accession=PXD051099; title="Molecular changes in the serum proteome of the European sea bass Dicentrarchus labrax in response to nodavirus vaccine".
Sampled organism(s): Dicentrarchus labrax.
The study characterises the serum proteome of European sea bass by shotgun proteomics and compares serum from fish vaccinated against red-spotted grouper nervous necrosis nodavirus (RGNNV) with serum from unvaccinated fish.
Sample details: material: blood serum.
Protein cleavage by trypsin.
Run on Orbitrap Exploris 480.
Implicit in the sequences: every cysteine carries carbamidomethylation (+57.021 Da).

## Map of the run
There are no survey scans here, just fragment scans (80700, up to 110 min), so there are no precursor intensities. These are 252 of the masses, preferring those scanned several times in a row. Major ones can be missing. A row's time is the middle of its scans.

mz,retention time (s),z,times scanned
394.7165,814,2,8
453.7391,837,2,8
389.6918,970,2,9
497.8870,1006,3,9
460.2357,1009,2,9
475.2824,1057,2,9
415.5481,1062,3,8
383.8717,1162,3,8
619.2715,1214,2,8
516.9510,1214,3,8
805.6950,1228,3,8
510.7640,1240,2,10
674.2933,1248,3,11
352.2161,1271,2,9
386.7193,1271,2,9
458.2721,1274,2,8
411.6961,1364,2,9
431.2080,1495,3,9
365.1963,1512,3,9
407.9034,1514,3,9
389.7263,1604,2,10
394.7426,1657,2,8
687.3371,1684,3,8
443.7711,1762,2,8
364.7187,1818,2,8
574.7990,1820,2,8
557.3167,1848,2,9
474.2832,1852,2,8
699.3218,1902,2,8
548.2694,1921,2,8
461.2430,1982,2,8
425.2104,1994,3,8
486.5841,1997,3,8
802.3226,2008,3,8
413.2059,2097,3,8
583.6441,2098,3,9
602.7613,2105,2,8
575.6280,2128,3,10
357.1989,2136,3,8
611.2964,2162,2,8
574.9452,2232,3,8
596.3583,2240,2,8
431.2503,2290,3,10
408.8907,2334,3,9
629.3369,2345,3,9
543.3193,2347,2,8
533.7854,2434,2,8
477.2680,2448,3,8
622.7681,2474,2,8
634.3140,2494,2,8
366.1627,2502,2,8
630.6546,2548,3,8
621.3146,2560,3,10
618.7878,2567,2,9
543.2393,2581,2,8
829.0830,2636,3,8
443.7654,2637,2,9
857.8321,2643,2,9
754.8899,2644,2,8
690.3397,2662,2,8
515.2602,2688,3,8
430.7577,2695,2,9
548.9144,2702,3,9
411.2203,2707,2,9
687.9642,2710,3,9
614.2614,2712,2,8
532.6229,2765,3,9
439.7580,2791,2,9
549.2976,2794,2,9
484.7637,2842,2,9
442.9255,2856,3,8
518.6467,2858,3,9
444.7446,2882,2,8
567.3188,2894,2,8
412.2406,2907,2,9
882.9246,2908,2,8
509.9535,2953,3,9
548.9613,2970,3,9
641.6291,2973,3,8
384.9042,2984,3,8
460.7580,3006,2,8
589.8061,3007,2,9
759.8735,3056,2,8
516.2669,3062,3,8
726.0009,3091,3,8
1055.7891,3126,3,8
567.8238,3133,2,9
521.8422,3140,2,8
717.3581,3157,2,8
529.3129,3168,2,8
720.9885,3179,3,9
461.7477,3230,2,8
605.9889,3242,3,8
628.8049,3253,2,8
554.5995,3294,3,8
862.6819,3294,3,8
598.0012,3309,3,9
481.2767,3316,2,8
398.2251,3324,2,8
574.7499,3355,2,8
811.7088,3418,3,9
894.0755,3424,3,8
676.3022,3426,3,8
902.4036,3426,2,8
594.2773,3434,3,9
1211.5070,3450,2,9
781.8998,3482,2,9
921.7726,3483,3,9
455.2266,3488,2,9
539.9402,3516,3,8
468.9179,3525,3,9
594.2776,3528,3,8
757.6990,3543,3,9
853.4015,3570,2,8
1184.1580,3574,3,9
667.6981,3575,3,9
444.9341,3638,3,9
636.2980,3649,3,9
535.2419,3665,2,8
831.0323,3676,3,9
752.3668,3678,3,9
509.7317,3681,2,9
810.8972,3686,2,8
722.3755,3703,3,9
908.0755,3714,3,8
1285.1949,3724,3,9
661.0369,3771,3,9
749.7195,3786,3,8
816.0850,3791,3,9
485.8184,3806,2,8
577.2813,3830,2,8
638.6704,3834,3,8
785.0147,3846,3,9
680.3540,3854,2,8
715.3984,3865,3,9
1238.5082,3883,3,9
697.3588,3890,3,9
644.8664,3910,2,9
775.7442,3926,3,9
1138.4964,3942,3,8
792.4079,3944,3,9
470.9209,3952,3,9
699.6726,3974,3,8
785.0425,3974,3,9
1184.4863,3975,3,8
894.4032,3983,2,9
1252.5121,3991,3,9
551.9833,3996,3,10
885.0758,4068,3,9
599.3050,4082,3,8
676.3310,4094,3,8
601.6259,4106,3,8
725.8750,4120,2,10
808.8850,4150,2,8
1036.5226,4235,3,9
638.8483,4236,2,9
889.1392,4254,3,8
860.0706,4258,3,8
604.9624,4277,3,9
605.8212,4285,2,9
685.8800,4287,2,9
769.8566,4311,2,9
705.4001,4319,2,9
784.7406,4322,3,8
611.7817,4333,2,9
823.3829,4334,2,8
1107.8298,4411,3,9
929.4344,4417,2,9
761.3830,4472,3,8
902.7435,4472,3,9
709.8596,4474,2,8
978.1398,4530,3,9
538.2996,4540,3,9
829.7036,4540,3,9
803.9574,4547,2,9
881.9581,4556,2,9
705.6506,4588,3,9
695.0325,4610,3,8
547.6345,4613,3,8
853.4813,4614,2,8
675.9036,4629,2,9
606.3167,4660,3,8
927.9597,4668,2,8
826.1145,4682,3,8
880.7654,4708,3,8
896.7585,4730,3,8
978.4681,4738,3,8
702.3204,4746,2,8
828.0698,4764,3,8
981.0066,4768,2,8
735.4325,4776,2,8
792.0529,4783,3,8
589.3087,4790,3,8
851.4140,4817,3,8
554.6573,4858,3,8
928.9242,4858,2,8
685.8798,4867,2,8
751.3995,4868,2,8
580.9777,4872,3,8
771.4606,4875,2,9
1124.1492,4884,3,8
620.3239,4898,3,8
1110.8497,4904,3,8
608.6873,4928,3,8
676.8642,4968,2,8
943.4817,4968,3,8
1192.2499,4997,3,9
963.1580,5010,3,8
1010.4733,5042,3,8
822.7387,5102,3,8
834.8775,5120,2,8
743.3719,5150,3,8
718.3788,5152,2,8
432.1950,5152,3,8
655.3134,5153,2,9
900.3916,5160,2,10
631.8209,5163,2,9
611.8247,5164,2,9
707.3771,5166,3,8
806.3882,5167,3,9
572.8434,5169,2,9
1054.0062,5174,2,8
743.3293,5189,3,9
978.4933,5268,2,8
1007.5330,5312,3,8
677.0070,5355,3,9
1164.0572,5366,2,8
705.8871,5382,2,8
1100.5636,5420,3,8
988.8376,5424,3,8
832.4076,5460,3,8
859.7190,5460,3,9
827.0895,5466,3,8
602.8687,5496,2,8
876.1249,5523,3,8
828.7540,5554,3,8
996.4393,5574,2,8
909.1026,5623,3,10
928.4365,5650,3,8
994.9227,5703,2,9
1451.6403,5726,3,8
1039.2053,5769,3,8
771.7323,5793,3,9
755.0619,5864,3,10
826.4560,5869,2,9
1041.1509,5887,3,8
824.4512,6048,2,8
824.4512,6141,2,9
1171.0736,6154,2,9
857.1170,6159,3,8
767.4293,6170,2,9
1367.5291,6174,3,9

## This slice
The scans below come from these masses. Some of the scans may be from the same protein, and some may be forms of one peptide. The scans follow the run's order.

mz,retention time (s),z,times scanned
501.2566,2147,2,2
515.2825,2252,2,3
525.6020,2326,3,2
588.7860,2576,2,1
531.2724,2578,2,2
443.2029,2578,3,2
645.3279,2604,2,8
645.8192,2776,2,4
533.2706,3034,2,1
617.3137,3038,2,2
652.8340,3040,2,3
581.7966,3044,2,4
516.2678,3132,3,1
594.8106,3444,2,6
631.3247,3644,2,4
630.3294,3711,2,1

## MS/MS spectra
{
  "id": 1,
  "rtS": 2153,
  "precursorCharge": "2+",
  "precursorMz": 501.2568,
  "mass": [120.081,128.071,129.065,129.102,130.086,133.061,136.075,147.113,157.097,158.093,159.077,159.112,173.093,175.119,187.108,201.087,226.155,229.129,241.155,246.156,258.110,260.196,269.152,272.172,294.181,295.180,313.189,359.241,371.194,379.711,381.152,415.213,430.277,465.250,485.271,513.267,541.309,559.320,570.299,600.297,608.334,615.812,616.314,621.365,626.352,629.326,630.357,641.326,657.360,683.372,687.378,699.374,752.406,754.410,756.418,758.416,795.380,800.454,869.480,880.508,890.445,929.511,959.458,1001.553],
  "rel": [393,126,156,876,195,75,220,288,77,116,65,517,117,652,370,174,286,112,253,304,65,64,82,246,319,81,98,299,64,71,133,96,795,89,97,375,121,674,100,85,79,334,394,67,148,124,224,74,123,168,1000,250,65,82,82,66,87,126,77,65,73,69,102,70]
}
Candidate: DQHLVDFK [0.50]
Peak annotations: 120.081 (F immonium), 129.102 (y1-H2O), 130.086 (y1-NH3), 147.113 (y1), 294.181 (y2), 371.194 (y6-NH3^2), 379.711 (y6^2), 381.152 (b3), 621.365 (y5), 758.416 (y6)

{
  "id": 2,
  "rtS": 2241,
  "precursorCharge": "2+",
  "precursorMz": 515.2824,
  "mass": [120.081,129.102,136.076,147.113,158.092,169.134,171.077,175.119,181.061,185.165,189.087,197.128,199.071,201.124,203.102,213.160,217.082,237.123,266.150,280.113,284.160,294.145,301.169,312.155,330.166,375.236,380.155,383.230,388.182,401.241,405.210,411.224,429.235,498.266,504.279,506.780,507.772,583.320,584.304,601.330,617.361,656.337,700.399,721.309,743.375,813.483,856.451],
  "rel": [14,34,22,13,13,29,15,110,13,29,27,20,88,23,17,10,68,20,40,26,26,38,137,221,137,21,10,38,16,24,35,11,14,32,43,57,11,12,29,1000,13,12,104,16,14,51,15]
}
Candidate: ESLVPVTER [0.99]
Peak annotations: 158.092 (y1-NH3), 169.134 (int(VP-CO)), 175.119 (y1), 185.165 (int(LV-CO)), 189.087 (a2), 197.128 (int(VP)), 199.071 (b2-H2O), 201.124 (int(SL)), 213.160 (int(LV)), 217.082 (b2), 301.169 (y5^2), 312.155 (b3-H2O), 330.166 (b3), 388.182 (y3-NH3), 401.241 (a4), 405.210 (y3), 411.224 (b4-H2O), 429.235 (b4), 504.279 (y4), 583.320 (y5-H2O), 584.304 (y5-NH3), 601.330 (y5), 700.399 (y6), 813.483 (y7)

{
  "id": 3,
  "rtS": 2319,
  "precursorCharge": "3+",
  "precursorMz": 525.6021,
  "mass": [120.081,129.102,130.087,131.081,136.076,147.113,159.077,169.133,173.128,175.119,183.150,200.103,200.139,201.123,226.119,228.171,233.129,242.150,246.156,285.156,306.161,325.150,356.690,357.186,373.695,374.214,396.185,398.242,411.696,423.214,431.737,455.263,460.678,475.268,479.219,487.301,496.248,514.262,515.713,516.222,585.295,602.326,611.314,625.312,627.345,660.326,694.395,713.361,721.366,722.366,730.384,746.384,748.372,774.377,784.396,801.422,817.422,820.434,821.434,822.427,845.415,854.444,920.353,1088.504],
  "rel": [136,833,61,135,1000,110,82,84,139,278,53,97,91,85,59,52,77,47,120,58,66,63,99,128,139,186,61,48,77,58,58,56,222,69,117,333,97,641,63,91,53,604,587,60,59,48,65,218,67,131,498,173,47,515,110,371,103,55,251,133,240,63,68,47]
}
Candidate: ERLDPYAQDLQAR [0.99]
Peak annotations: 136.076 (Y immonium), 175.119 (y1), 200.103 (int(AQ)), 242.150 (int(LQ)), 246.156 (y2), 306.161 (b5^2), 356.690 (y6-H2O^2), 357.186 (y3-NH3), 374.214 (y3), 423.214 (b7^2), 487.301 (y4), 496.248 (b4-H2O), 514.262 (b4), 585.295 (y5-NH3), 602.326 (y5), 611.314 (b5), 713.361 (y6-NH3), 730.384 (y6), 746.384 (a6), 774.377 (b6), 784.396 (y7-NH3), 801.422 (y7), 817.422 (a7), 845.415 (b7), 1088.504 (b9)

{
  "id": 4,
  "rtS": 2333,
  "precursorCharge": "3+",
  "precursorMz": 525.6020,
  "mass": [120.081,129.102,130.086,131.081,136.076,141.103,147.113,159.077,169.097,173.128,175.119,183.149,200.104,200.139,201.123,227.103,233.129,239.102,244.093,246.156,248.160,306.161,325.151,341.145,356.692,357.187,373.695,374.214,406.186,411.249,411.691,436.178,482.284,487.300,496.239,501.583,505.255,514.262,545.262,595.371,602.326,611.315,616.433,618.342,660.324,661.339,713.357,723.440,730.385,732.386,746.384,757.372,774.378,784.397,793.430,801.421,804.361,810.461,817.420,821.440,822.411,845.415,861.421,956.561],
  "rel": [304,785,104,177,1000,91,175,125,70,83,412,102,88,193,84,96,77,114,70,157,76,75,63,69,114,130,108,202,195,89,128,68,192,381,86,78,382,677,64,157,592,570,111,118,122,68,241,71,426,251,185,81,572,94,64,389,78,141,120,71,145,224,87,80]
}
The same precursor as scan 3 and at about the same time. Shared peaks include that scan's b7, y1, y2, y3, y4, y5, y6 and y7.
Candidate: ERLDPYAQDLQAR [0.99]
Peak annotations: 136.076 (Y immonium), 175.119 (y1), 200.104 (int(AQ)), 244.093 (int(QD)), 246.156 (y2), 306.161 (b5^2), 356.692 (y6-H2O^2), 357.187 (y3-NH3), 374.214 (y3), 487.300 (y4), 514.262 (b4), 602.326 (y5), 611.315 (b5), 713.357 (y6-NH3), 730.385 (y6), 746.384 (a6), 774.378 (b6), 784.397 (y7-NH3), 801.421 (y7), 817.420 (a7), 845.415 (b7)

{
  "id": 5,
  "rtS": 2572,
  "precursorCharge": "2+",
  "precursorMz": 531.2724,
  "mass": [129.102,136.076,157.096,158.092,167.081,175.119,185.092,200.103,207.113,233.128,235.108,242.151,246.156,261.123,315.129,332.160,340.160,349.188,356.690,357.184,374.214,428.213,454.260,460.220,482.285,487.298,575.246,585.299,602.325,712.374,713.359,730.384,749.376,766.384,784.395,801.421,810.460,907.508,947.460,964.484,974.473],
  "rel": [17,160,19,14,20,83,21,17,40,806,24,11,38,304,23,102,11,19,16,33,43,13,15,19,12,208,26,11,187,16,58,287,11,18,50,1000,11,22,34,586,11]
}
Compared with scan 4, the neutral mass is about 513.25 Da lighter. Shared peaks include scan 4's y1, y2, y3, y4, y5, y6 and y7. Shifted by that mass: that scan's b6 to 261.123 (b2 here), b7 to 332.160 (b3 here).
Candidate: PYAQDLQAR [0.99]
Peak annotations: 136.076 (Y immonium), 158.092 (y1-NH3), 175.119 (y1), 200.103 (int(AQ)), 207.113 (int(YA-CO)), 233.128 (a2), 235.108 (int(YA)), 242.151 (int(LQ)), 246.156 (y2), 261.123 (b2), 315.129 (int(AQD)), 332.160 (b3), 356.690 (y6-H2O^2), 357.184 (y3-NH3), 374.214 (y3), 428.213 (int(AQDL)), 460.220 (b4), 487.298 (y4), 575.246 (b5), 585.299 (y5-NH3), 602.325 (y5), 712.374 (y6-H2O), 713.359 (y6-NH3), 730.384 (y6), 784.395 (y7-NH3), 801.421 (y7), 947.460 (y8-NH3), 964.484 (y8)

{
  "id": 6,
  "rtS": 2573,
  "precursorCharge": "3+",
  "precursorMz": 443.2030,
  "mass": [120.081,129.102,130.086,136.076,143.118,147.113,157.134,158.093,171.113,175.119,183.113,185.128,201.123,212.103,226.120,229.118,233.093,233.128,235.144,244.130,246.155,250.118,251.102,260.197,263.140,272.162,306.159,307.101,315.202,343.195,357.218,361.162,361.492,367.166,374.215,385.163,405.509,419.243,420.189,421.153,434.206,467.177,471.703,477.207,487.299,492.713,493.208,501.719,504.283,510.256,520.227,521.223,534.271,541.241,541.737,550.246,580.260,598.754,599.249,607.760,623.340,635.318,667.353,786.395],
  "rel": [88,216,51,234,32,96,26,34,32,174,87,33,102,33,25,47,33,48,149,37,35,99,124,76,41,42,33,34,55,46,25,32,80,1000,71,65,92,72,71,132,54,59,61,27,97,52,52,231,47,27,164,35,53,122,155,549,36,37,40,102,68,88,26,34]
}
Against scan 4, the neutral mass is about 247.20 Da lighter. Recurring here: scan 4's y1, y2, y3 and y4.
Candidate: LDPYAQDLQAR with a calcium ion in place of two protons (+37.947 Da); the site is not settled [0.90]
Peak annotations: 136.076 (Y immonium), 158.093 (y1-NH3), 175.119 (y1), 201.123 (a2), 229.118 (b2), 246.155 (y2), 367.166 (y9^3), 374.215 (y3), 405.509 (y10^3), 420.189 (y7^2), 487.299 (y4), 492.713 (y8-H2O^2), 493.208 (y8-NH3^2), 501.719 (y8^2), 541.241 (y9-H2O^2), 541.737 (y9-NH3^2), 550.246 (y9^2), 598.754 (y10-H2O^2), 599.249 (y10-NH3^2), 607.760 (y10^2)

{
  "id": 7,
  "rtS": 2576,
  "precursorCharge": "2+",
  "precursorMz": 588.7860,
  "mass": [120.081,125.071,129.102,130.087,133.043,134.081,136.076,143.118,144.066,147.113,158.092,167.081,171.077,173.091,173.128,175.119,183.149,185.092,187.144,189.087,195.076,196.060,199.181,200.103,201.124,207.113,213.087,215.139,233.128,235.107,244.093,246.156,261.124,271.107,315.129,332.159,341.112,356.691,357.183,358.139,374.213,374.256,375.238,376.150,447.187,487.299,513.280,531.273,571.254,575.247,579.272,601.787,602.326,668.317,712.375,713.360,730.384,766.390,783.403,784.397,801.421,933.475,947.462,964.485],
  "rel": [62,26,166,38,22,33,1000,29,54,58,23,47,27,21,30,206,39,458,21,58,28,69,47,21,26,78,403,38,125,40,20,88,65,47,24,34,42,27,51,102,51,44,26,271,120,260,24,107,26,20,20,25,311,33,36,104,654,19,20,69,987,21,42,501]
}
Compared with scan 5, the neutral mass is about 115.03 Da heavier. Recurring here: scan 5's y1, y2, y3, y4, y5, y6, y7 and y8. Shifted by that mass: scan 5's b2 to 376.150 (b3 here), b3 to 447.187 (b4 here), b4 to 575.247 (b5 here).
Candidate: DPYAQDLQAR [0.99]
Peak annotations: 136.076 (Y immonium), 158.092 (y1-NH3), 175.119 (y1), 185.092 (a2), 195.076 (b2-H2O), 200.103 (int(AQ)), 207.113 (int(YA-CO)), 213.087 (b2), 233.128 (int(PY-CO)), 235.107 (int(YA)), 244.093 (int(QD)), 246.156 (y2), 261.124 (int(PY)), 315.129 (int(AQD)), 332.159 (int(PYA)), 356.691 (y6-H2O^2), 358.139 (b3-H2O), 374.213 (y3), 376.150 (b3), 447.187 (b4), 487.299 (y4), 531.273 (y9^2), 575.247 (b5), 602.326 (y5), 712.375 (y6-H2O), 713.360 (y6-NH3), 730.384 (y6), 783.403 (y7-H2O), 784.397 (y7-NH3), 801.421 (y7), 947.462 (y8-NH3), 964.485 (y8)

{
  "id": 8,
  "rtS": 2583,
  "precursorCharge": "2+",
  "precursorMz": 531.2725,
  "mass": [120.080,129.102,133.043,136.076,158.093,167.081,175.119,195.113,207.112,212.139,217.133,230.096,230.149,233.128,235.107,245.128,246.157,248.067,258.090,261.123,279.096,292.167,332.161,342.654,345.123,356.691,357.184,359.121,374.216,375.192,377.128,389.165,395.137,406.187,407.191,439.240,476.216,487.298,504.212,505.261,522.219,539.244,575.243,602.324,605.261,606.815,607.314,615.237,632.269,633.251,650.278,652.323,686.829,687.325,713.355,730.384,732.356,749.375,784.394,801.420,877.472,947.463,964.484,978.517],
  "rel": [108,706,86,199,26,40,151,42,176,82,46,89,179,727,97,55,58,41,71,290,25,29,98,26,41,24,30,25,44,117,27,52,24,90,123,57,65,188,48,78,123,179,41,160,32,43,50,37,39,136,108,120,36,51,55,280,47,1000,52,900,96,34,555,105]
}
The same precursor as scan 5 and at about the same time. Shared peaks include that scan's y1, y2, y3, y4, y5, y6, y7 and y8.
Candidate: PYAQDLQAR [0.99]
Peak annotations: 136.076 (Y immonium), 158.093 (y1-NH3), 175.119 (y1), 207.112 (int(YA-CO)), 233.128 (a2), 235.107 (int(YA)), 246.157 (y2), 261.123 (b2), 332.161 (b3), 356.691 (y6-H2O^2), 357.184 (y3-NH3), 374.216 (y3), 487.298 (y4), 575.243 (b5), 602.324 (y5), 713.355 (y6-NH3), 730.384 (y6), 784.394 (y7-NH3), 801.420 (y7), 947.463 (y8-NH3), 964.484 (y8)

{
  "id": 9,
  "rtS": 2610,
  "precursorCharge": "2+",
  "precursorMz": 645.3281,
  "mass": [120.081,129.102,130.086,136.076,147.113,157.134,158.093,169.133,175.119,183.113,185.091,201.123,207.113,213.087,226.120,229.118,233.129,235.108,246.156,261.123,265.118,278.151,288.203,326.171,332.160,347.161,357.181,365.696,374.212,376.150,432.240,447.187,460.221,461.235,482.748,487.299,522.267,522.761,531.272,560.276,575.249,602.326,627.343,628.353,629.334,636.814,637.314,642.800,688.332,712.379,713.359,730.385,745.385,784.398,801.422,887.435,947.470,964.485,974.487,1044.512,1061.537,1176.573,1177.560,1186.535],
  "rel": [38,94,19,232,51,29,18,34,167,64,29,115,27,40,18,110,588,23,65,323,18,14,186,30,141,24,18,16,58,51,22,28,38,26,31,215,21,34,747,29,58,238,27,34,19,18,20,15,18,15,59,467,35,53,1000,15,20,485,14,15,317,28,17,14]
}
Against scan 6, this peptide measures about 37.95 Da lighter. The peaks in common include scan 6's b2, y1, y2, y3 and y4. Shifted by that mass, divided by the ion's charge: scan 6's y8^2 to 482.748, y9^2 to 531.272.
Candidate: LDPYAQDLQAR [0.99]
Peak annotations: 136.076 (Y immonium), 158.093 (y1-NH3), 175.119 (y1), 185.091 (int(DP-CO)), 201.123 (a2), 207.113 (int(YA-CO)), 213.087 (int(DP)), 229.118 (b2), 233.129 (int(PY-CO)), 235.108 (int(YA)), 246.156 (y2), 261.123 (int(PY)), 326.171 (b3), 332.160 (int(PYA)), 365.696 (y6^2), 374.212 (y3), 376.150 (int(DPY)), 447.187 (int(DPYA)), 460.221 (int(PYAQ)), 482.748 (y8^2), 487.299 (y4), 522.267 (y9-H2O^2), 522.761 (y9-NH3^2), 531.272 (y9^2), 560.276 (b5), 575.249 (int(PYAQD)), 602.326 (y5), 636.814 (precursor-NH3^2), 637.314 (precursor-NH3^2 M+1), 688.332 (b6), 712.379 (y6-H2O), 713.359 (y6-NH3), 730.385 (y6), 784.398 (y7-NH3), 801.422 (y7), 964.485 (y8), 1061.537 (y9), 1176.573 (y10)

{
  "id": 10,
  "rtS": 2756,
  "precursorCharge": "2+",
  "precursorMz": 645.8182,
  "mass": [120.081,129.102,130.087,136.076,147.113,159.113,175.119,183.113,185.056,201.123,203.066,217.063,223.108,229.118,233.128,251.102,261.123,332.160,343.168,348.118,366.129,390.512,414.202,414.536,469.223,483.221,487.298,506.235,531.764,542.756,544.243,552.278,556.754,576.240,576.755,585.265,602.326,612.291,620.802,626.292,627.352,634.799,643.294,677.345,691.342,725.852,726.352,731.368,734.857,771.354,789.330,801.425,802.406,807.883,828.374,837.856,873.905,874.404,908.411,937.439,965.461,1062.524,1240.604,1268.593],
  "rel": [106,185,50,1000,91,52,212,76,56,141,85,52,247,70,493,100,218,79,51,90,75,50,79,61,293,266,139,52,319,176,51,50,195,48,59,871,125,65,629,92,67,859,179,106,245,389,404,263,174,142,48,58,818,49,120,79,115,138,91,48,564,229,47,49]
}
Relative to scan 9, the neutral mass is about 0.98 Da heavier. Recurring here: scan 9's b2, y1, y4 and y5. Shifted by that mass, divided by the ion's charge: scan 9's y6 to 731.368, y7 to 802.406, y8 to 965.461, y9 to 1062.524, y9^2 to 531.764.
Candidate: LDPYAQ(+0.98)DLQAR [0.99]
Peak annotations: 136.076 (Y immonium), 175.119 (y1), 201.123 (a2), 229.118 (b2), 332.160 (int(PYA)), 487.298 (y4), 531.764 (y9^2), 602.326 (y5), 731.368 (y6), 802.406 (y7), 965.461 (y8), 1062.524 (y9)

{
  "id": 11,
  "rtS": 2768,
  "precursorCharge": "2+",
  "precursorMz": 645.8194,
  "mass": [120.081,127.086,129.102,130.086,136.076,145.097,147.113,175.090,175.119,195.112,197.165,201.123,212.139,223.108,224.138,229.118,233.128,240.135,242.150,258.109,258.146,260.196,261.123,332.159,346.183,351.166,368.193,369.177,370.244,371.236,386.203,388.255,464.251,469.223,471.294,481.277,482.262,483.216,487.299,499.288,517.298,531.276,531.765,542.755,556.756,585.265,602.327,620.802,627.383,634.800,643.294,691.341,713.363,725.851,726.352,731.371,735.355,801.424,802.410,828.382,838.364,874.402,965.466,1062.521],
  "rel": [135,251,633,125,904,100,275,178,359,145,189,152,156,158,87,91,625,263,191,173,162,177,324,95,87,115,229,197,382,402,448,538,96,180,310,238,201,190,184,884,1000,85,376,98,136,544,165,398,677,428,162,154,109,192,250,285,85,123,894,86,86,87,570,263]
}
The same precursor as scan 10 and at about the same time. Recurring here: that scan's y1, y4, y5, y6, y7, y8, y9 and y9^2.
Candidate: LDPYAQ(+0.98)DLQAR [0.99]
Peak annotations: 136.076 (Y immonium), 175.119 (y1), 201.123 (a2), 229.118 (b2), 332.159 (int(PYA)), 487.299 (y4), 531.765 (y9^2), 602.327 (y5), 713.363 (y6-H2O), 731.371 (y6), 802.410 (y7), 965.466 (y8), 1062.521 (y9)

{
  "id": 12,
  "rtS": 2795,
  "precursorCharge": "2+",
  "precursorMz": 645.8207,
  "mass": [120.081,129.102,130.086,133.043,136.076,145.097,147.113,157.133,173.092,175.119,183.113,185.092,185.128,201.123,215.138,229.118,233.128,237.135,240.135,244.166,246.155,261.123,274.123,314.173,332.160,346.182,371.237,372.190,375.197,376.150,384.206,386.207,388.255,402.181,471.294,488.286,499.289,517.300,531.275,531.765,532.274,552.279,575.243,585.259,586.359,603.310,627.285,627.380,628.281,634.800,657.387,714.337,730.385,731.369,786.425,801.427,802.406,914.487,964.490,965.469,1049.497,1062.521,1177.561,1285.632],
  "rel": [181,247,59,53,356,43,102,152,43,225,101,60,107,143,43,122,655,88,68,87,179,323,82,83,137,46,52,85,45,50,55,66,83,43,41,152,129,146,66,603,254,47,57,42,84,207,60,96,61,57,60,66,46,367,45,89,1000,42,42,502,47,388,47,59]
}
The same precursor as scan 11 and at about the same time. A modification may sit on another residue here, which would move the fragments between the two sites. Shared peaks include scan 11's b2, y1, y6, y7, y8, y9 and y9^2.
Candidate: LDPYAQDLQ(+0.98)AR [0.99]
Peak annotations: 136.076 (Y immonium), 175.119 (y1), 201.123 (a2), 229.118 (b2), 233.128 (int(PY-CO)), 246.155 (y2), 261.123 (int(PY)), 314.173 (int(LQ(+0.98)A)), 332.160 (int(PYA)), 375.197 (y3), 376.150 (int(DPY)), 488.286 (y4), 531.765 (y9^2), 575.243 (int(PYAQD)), 603.310 (y5), 714.337 (y6-NH3), 731.369 (y6), 802.406 (y7), 965.469 (y8), 1062.521 (y9)

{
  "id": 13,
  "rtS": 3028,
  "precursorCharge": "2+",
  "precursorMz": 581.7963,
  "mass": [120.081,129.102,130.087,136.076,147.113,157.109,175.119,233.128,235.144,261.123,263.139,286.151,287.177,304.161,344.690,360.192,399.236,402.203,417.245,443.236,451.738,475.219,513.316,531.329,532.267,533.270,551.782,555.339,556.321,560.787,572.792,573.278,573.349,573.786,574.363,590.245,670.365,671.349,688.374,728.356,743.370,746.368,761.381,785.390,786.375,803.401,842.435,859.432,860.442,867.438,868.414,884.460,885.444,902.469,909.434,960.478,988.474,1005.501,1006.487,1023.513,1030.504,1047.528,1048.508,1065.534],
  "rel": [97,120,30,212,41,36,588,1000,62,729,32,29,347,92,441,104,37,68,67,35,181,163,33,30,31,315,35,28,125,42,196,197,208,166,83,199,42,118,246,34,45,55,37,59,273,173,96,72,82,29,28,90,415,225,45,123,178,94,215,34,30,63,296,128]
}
Candidate: PYVDDLRER [0.99]
Peak annotations: 136.076 (Y immonium), 157.109 (y1-H2O), 175.119 (y1), 233.128 (a2), 235.144 (int(YV-CO)), 261.123 (b2), 263.139 (int(YV)), 286.151 (y2-H2O), 287.177 (y4^2), 304.161 (y2), 344.690 (y5^2), 360.192 (b3), 399.236 (int(LRE)), 402.203 (y6^2), 443.236 (y3-NH3), 451.738 (y7^2), 475.219 (b4), 533.270 (y8^2), 555.339 (y4-H2O), 556.321 (y4-NH3), 572.792 (precursor-H2O^2), 573.278 (precursor-NH3^2), 573.349 (y4), 590.245 (b5), 670.365 (y5-H2O), 671.349 (y5-NH3), 688.374 (y5), 785.390 (y6-H2O), 786.375 (y6-NH3), 803.401 (y6), 859.432 (b7), 884.460 (y7-H2O), 885.444 (y7-NH3), 902.469 (y7), 960.478 (a8), 988.474 (b8), 1047.528 (y8-H2O), 1048.508 (y8-NH3), 1065.534 (y8)

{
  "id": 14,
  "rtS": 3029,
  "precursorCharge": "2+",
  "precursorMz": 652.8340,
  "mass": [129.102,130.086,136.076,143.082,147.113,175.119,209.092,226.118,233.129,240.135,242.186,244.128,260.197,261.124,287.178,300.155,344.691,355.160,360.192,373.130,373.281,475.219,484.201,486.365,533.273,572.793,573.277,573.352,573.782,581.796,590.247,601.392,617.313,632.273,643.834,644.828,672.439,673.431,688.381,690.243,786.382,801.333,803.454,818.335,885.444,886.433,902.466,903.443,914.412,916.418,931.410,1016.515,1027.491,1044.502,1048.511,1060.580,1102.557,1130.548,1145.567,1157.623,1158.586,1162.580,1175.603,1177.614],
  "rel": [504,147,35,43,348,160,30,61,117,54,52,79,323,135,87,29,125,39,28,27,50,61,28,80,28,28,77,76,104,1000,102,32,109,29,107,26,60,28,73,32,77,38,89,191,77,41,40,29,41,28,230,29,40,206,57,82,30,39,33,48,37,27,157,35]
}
Compared with scan 13, this peptide measures about 142.08 Da heavier. The peaks in common include scan 13's y1, y4, y5, y5^2, y7 and y8^2. Shifted by that mass: that scan's b8 to 1130.548 (b10 here).
Candidate: AAPYVDDLRER [0.99]
Peak annotations: 136.076 (Y immonium), 143.082 (b2), 175.119 (y1), 240.135 (b3), 344.691 (y5^2), 360.192 (int(PYV)), 475.219 (int(PYVD)), 533.273 (y8^2), 572.793 (y9-H2O^2), 573.277 (y9-NH3^2), 573.352 (y4), 573.782 (y9-NH3^2 M+1), 581.796 (y9^2), 590.247 (int(PYVDD)), 617.313 (y10^2), 643.834 (precursor-H2O^2), 688.381 (y5), 786.382 (y6-NH3), 885.444 (y7-NH3), 902.466 (y7), 1048.511 (y8-NH3), 1102.557 (a10), 1130.548 (b10), 1145.567 (y9-NH3), 1162.580 (y9)

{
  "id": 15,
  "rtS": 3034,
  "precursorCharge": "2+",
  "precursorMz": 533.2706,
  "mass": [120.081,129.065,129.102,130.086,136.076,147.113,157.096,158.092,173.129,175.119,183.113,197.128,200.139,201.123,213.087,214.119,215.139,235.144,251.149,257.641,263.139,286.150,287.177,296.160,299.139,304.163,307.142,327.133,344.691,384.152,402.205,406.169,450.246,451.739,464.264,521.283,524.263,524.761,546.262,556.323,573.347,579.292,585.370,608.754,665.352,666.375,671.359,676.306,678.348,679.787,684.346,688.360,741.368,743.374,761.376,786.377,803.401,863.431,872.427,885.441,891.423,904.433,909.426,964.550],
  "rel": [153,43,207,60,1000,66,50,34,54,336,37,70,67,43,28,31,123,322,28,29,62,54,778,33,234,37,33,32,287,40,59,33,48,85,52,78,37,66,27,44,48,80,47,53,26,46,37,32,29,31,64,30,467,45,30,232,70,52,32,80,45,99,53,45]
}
Compared with scan 13, this peptide measures about 97.05 Da lighter. Shared peaks include that scan's y1, y2, y4, y4^2, y5^2, y6, y6^2 and y7^2. Shifted by that mass: that scan's b3 to 263.139 (b2 here), b8 to 891.423 (b7 here).
Candidate: YVDDLRER [0.99]
Peak annotations: 136.076 (Y immonium), 158.092 (y1-NH3), 175.119 (y1), 235.144 (a2), 263.139 (b2), 286.150 (y2-H2O), 287.177 (y4^2), 304.163 (y2), 344.691 (y5^2), 402.205 (y6^2), 451.739 (y7^2), 524.263 (precursor-H2O^2), 524.761 (precursor-NH3^2), 556.323 (y4-NH3), 573.347 (y4), 786.377 (y6-NH3), 803.401 (y6), 863.431 (a7), 885.441 (y7-NH3), 891.423 (b7)

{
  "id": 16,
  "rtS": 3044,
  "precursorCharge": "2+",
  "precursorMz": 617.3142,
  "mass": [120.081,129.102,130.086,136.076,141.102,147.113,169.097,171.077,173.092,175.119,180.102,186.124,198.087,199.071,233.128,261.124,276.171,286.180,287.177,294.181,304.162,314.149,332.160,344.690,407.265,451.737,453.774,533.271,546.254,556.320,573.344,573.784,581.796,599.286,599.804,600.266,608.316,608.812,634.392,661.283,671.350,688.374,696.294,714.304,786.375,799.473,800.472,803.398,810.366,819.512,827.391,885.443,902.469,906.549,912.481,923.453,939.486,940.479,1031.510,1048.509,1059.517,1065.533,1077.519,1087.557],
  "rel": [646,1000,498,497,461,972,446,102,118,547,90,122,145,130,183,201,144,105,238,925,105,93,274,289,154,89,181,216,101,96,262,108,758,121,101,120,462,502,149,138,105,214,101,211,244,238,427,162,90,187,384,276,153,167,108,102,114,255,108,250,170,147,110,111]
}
Relative to scan 13, the neutral mass is about 71.04 Da heavier. Shared peaks include that scan's y4, y5, y5^2, y6, y7, y7^2, y8 and y8^2. Shifted by that mass: scan 13's b2 to 332.160 (b3 here), b4 to 546.254 (b5 here), b5 to 661.283 (b6 here), b8 to 1059.517 (b9 here).
Candidate: APYVDDLRER [0.99]
Peak annotations: 136.076 (Y immonium), 141.102 (a2), 169.097 (b2), 175.119 (y1), 233.128 (int(PY-CO)), 261.124 (int(PY)), 304.162 (y2), 314.149 (b3-H2O), 332.160 (b3), 344.690 (y5^2), 451.737 (y7^2), 533.271 (y8^2), 546.254 (b5), 556.320 (y4-NH3), 573.344 (y4), 581.796 (y9^2), 661.283 (b6), 671.350 (y5-NH3), 688.374 (y5), 786.375 (y6-NH3), 803.398 (y6), 885.443 (y7-NH3), 902.469 (y7), 1031.510 (a9), 1048.509 (y8-NH3), 1059.517 (b9), 1065.533 (y8)

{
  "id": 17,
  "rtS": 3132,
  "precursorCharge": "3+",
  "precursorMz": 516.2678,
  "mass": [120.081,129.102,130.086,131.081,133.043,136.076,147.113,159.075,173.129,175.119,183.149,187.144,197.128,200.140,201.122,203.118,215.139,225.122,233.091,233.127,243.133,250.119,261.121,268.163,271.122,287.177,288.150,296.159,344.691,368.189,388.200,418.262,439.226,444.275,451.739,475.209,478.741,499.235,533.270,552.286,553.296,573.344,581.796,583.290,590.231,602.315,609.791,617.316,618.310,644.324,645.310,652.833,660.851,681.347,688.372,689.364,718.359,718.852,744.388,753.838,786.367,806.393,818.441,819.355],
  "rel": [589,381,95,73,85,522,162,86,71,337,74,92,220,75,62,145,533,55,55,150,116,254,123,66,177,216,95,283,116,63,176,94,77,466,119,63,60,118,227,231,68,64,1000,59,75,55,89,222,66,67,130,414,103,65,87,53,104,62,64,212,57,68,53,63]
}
Against scan 14, this peptide measures about 242.13 Da heavier. Recurring here: that scan's y1, y4, y5, y5^2, y8^2, y9^2 and y10^2.
Candidate: EIAAPYVDDLRER [0.99]
Peak annotations: 136.076 (Y immonium), 175.119 (y1), 215.139 (a2), 225.122 (b2-H2O), 233.127 (int(PY-CO)), 243.133 (b2), 261.121 (int(PY)), 287.177 (y4^2), 296.159 (b3-H2O), 344.691 (y5^2), 451.739 (y7^2), 533.270 (y8^2), 573.344 (y4), 581.796 (y9^2), 617.316 (y10^2), 644.324 (y11-NH3^2), 652.833 (y11^2), 688.372 (y5), 744.388 (b7), 786.367 (y6-NH3)

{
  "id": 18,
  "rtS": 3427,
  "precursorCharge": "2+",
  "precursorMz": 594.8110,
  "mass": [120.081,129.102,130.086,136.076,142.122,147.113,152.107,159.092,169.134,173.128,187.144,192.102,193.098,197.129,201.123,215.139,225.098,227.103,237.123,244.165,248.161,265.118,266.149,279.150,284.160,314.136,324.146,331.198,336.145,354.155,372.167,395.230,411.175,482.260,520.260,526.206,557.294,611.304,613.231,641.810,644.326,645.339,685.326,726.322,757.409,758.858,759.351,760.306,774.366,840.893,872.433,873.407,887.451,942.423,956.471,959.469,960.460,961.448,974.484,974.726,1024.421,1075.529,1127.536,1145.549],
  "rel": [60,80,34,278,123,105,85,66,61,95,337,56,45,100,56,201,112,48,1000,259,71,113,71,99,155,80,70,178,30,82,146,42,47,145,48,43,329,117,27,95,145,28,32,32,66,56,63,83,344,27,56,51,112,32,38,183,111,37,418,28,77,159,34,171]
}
Candidate: LTSLYESFTK [0.99]
Peak annotations: 120.081 (F immonium), 129.102 (y1-H2O), 130.086 (y1-NH3), 136.076 (Y immonium), 147.113 (y1), 187.144 (a2), 197.129 (b2-H2O), 215.139 (b2), 248.161 (y2), 284.160 (b3-H2O), 395.230 (y3), 482.260 (y4), 611.304 (y5), 774.366 (y6), 887.451 (y7), 956.471 (y8-H2O), 974.484 (y8), 1075.529 (y9)
Likely also present: TYFSHWSDLSPESPK/3 at m/z 594.28, with 244.165 (y2), 265.118 (b2), 331.198 (y3), 557.294 (y5), 644.326 (y6), 757.409 (y7), 872.433 (y8), 959.469 (y9), 1024.421 (b8), 1145.549 (y10)

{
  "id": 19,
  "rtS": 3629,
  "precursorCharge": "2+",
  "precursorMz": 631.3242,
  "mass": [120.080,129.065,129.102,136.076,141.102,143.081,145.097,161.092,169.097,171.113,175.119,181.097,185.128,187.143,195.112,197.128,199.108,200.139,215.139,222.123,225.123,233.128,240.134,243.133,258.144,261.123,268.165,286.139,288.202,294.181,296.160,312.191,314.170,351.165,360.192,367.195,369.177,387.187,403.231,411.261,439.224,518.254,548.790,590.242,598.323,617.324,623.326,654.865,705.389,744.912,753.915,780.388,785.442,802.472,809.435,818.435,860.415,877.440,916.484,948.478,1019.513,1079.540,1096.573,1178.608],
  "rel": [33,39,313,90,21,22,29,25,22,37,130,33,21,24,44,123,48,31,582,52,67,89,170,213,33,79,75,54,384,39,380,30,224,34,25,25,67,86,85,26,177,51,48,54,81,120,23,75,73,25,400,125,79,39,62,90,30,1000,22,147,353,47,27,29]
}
Compared with scan 17, this peptide measures about 285.15 Da lighter. Recurring here: scan 17's b2 and y1. Moved by the same mass, divided by the ion's charge: scan 17's y4 to 288.202 (y2 here), y5 to 403.231 (y3 here), y9^2 to 439.224 (y7^2 here).
Candidate: EIAAPYVDDLR [0.99]
Peak annotations: 136.076 (Y immonium), 141.102 (int(AP-CO)), 143.081 (int(AA)), 169.097 (int(AP)), 175.119 (y1), 185.128 (int(IA)), 215.139 (a2), 225.123 (b2-H2O), 233.128 (int(PY-CO)), 240.134 (int(AAP)), 243.133 (b2), 261.123 (int(PY)), 288.202 (y2), 296.160 (b3-H2O), 314.170 (b3), 360.192 (int(PYV)), 367.195 (b4-H2O), 403.231 (y3), 439.224 (y7^2), 518.254 (y4), 590.242 (int(PYVDD)), 617.324 (y5), 780.388 (y6), 860.415 (y7-NH3), 877.440 (y7), 948.478 (y8), 1019.513 (y9)

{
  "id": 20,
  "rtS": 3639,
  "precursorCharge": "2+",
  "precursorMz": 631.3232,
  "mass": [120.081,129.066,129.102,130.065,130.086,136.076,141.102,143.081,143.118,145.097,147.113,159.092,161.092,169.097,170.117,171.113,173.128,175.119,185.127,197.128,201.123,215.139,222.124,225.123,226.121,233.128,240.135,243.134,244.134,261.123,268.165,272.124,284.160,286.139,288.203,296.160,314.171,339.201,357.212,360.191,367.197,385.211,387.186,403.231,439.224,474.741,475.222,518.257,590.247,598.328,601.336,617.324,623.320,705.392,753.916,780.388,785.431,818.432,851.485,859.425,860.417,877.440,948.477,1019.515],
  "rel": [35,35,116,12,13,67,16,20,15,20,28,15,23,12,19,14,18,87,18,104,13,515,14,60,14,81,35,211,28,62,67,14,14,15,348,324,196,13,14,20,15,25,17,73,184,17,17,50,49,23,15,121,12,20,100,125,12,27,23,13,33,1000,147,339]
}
The same precursor as scan 19 and at about the same time. Recurring here: scan 19's y3, y4, y5, y6, y7, y7^2, y8 and y9.
Candidate: EIAAPYVDDLR [0.99]
Peak annotations: 136.076 (Y immonium), 141.102 (int(AP-CO)), 143.081 (int(AA)), 169.097 (int(AP)), 175.119 (y1), 185.127 (int(IA)), 215.139 (a2), 225.123 (b2-H2O), 233.128 (int(PY-CO)), 240.135 (int(AAP)), 243.134 (b2), 261.123 (int(PY)), 288.203 (y2), 296.160 (b3-H2O), 314.171 (b3), 357.212 (a4), 360.191 (int(PYV)), 367.197 (b4-H2O), 385.211 (b4), 403.231 (y3), 439.224 (y7^2), 474.741 (y8^2), 518.257 (y4), 590.247 (int(PYVDD)), 617.324 (y5), 780.388 (y6), 859.425 (b8), 860.417 (y7-NH3), 877.440 (y7), 948.477 (y8), 1019.515 (y9)

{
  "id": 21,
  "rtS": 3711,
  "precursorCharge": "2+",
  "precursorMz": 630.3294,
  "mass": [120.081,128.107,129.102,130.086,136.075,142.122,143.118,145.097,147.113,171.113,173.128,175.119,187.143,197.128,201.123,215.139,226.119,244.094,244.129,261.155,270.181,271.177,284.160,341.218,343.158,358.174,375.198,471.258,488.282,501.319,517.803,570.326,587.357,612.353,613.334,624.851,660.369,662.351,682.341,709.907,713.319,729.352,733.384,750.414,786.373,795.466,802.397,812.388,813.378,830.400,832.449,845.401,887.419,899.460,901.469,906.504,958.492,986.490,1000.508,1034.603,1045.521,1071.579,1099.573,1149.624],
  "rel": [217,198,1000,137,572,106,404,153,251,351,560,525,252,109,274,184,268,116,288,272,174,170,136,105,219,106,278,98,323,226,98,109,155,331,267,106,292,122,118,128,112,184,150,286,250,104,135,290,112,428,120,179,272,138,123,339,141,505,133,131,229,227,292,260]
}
Against scan 18, the neutral mass is about 71.04 Da heavier. Shared peaks include that scan's b2. Shifted by that mass: that scan's y5 to 682.341 (y6 here), y6 to 845.401 (y7 here), y7 to 958.492 (y8 here), y8 to 1045.521 (y9 here).
Candidate: LTSLYESFTKA [0.85]
Peak annotations: 120.081 (F immonium), 136.075 (Y immonium), 187.143 (a2), 197.128 (b2-H2O), 201.123 (y2-NH3), 215.139 (b2), 284.160 (b3-H2O), 682.341 (y6), 845.401 (y7), 958.492 (y8), 1045.521 (y9)

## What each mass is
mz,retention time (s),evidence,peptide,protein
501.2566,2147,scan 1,DQHLVDFK (uncertain),"Apolipoprotein A-IV (A0A8C4DD04), if the peptide is right"
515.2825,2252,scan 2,ESLVPVTER,Apolipoprotein A-IV (A0A8C4DD04)
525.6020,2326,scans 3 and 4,ERLDPYAQDLQAR,Apolipoprotein A-IV (A0A8C4DD04)
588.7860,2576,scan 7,DPYAQDLQAR,Apolipoprotein A-IV (A0A8C4DD04)
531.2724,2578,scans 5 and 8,PYAQDLQAR,Apolipoprotein A-IV (A0A8C4DD04)
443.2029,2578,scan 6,LDPYAQDLQAR with a calcium ion in place of two protons (+37.947 Da); the site is not settled,Apolipoprotein A-IV (A0A8C4DD04)
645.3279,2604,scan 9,LDPYAQDLQAR,Apolipoprotein A-IV (A0A8C4DD04)
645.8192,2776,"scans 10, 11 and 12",LDPYAQ(+0.98)DLQAR,Apolipoprotein A-IV (A0A8C4DD04)
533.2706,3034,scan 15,YVDDLRER,Apolipoprotein A-IV (A0A8C4DD04)
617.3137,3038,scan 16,APYVDDLRER,Apolipoprotein A-IV (A0A8C4DD04)
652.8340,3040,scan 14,AAPYVDDLRER,Apolipoprotein A-IV (A0A8C4DD04)
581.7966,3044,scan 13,PYVDDLRER,Apolipoprotein A-IV (A0A8C4DD04)
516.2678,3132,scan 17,EIAAPYVDDLRER,Apolipoprotein A-IV (A0A8C4DD04)
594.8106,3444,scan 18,LTSLYESFTK,Apolipoprotein A-IV (A0A8C4DD04)
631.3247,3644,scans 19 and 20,EIAAPYVDDLR,Apolipoprotein A-IV (A0A8C4DD04)
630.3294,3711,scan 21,LTSLYESFTKA,Apolipoprotein A-IV (A0A8C4DD04)

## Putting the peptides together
- Scans 2, 3, 4, 5, 6, 7, 8, 9, 10, 11, 12, 13, 14, 15, 16, 17, 18, 19, 20 and 21: 13 peptides of Apolipoprotein A-IV (A0A8C4DD04). These scans cover residues 229-237 and 251-285 of its 286 residues. Scan 1 may belong here too.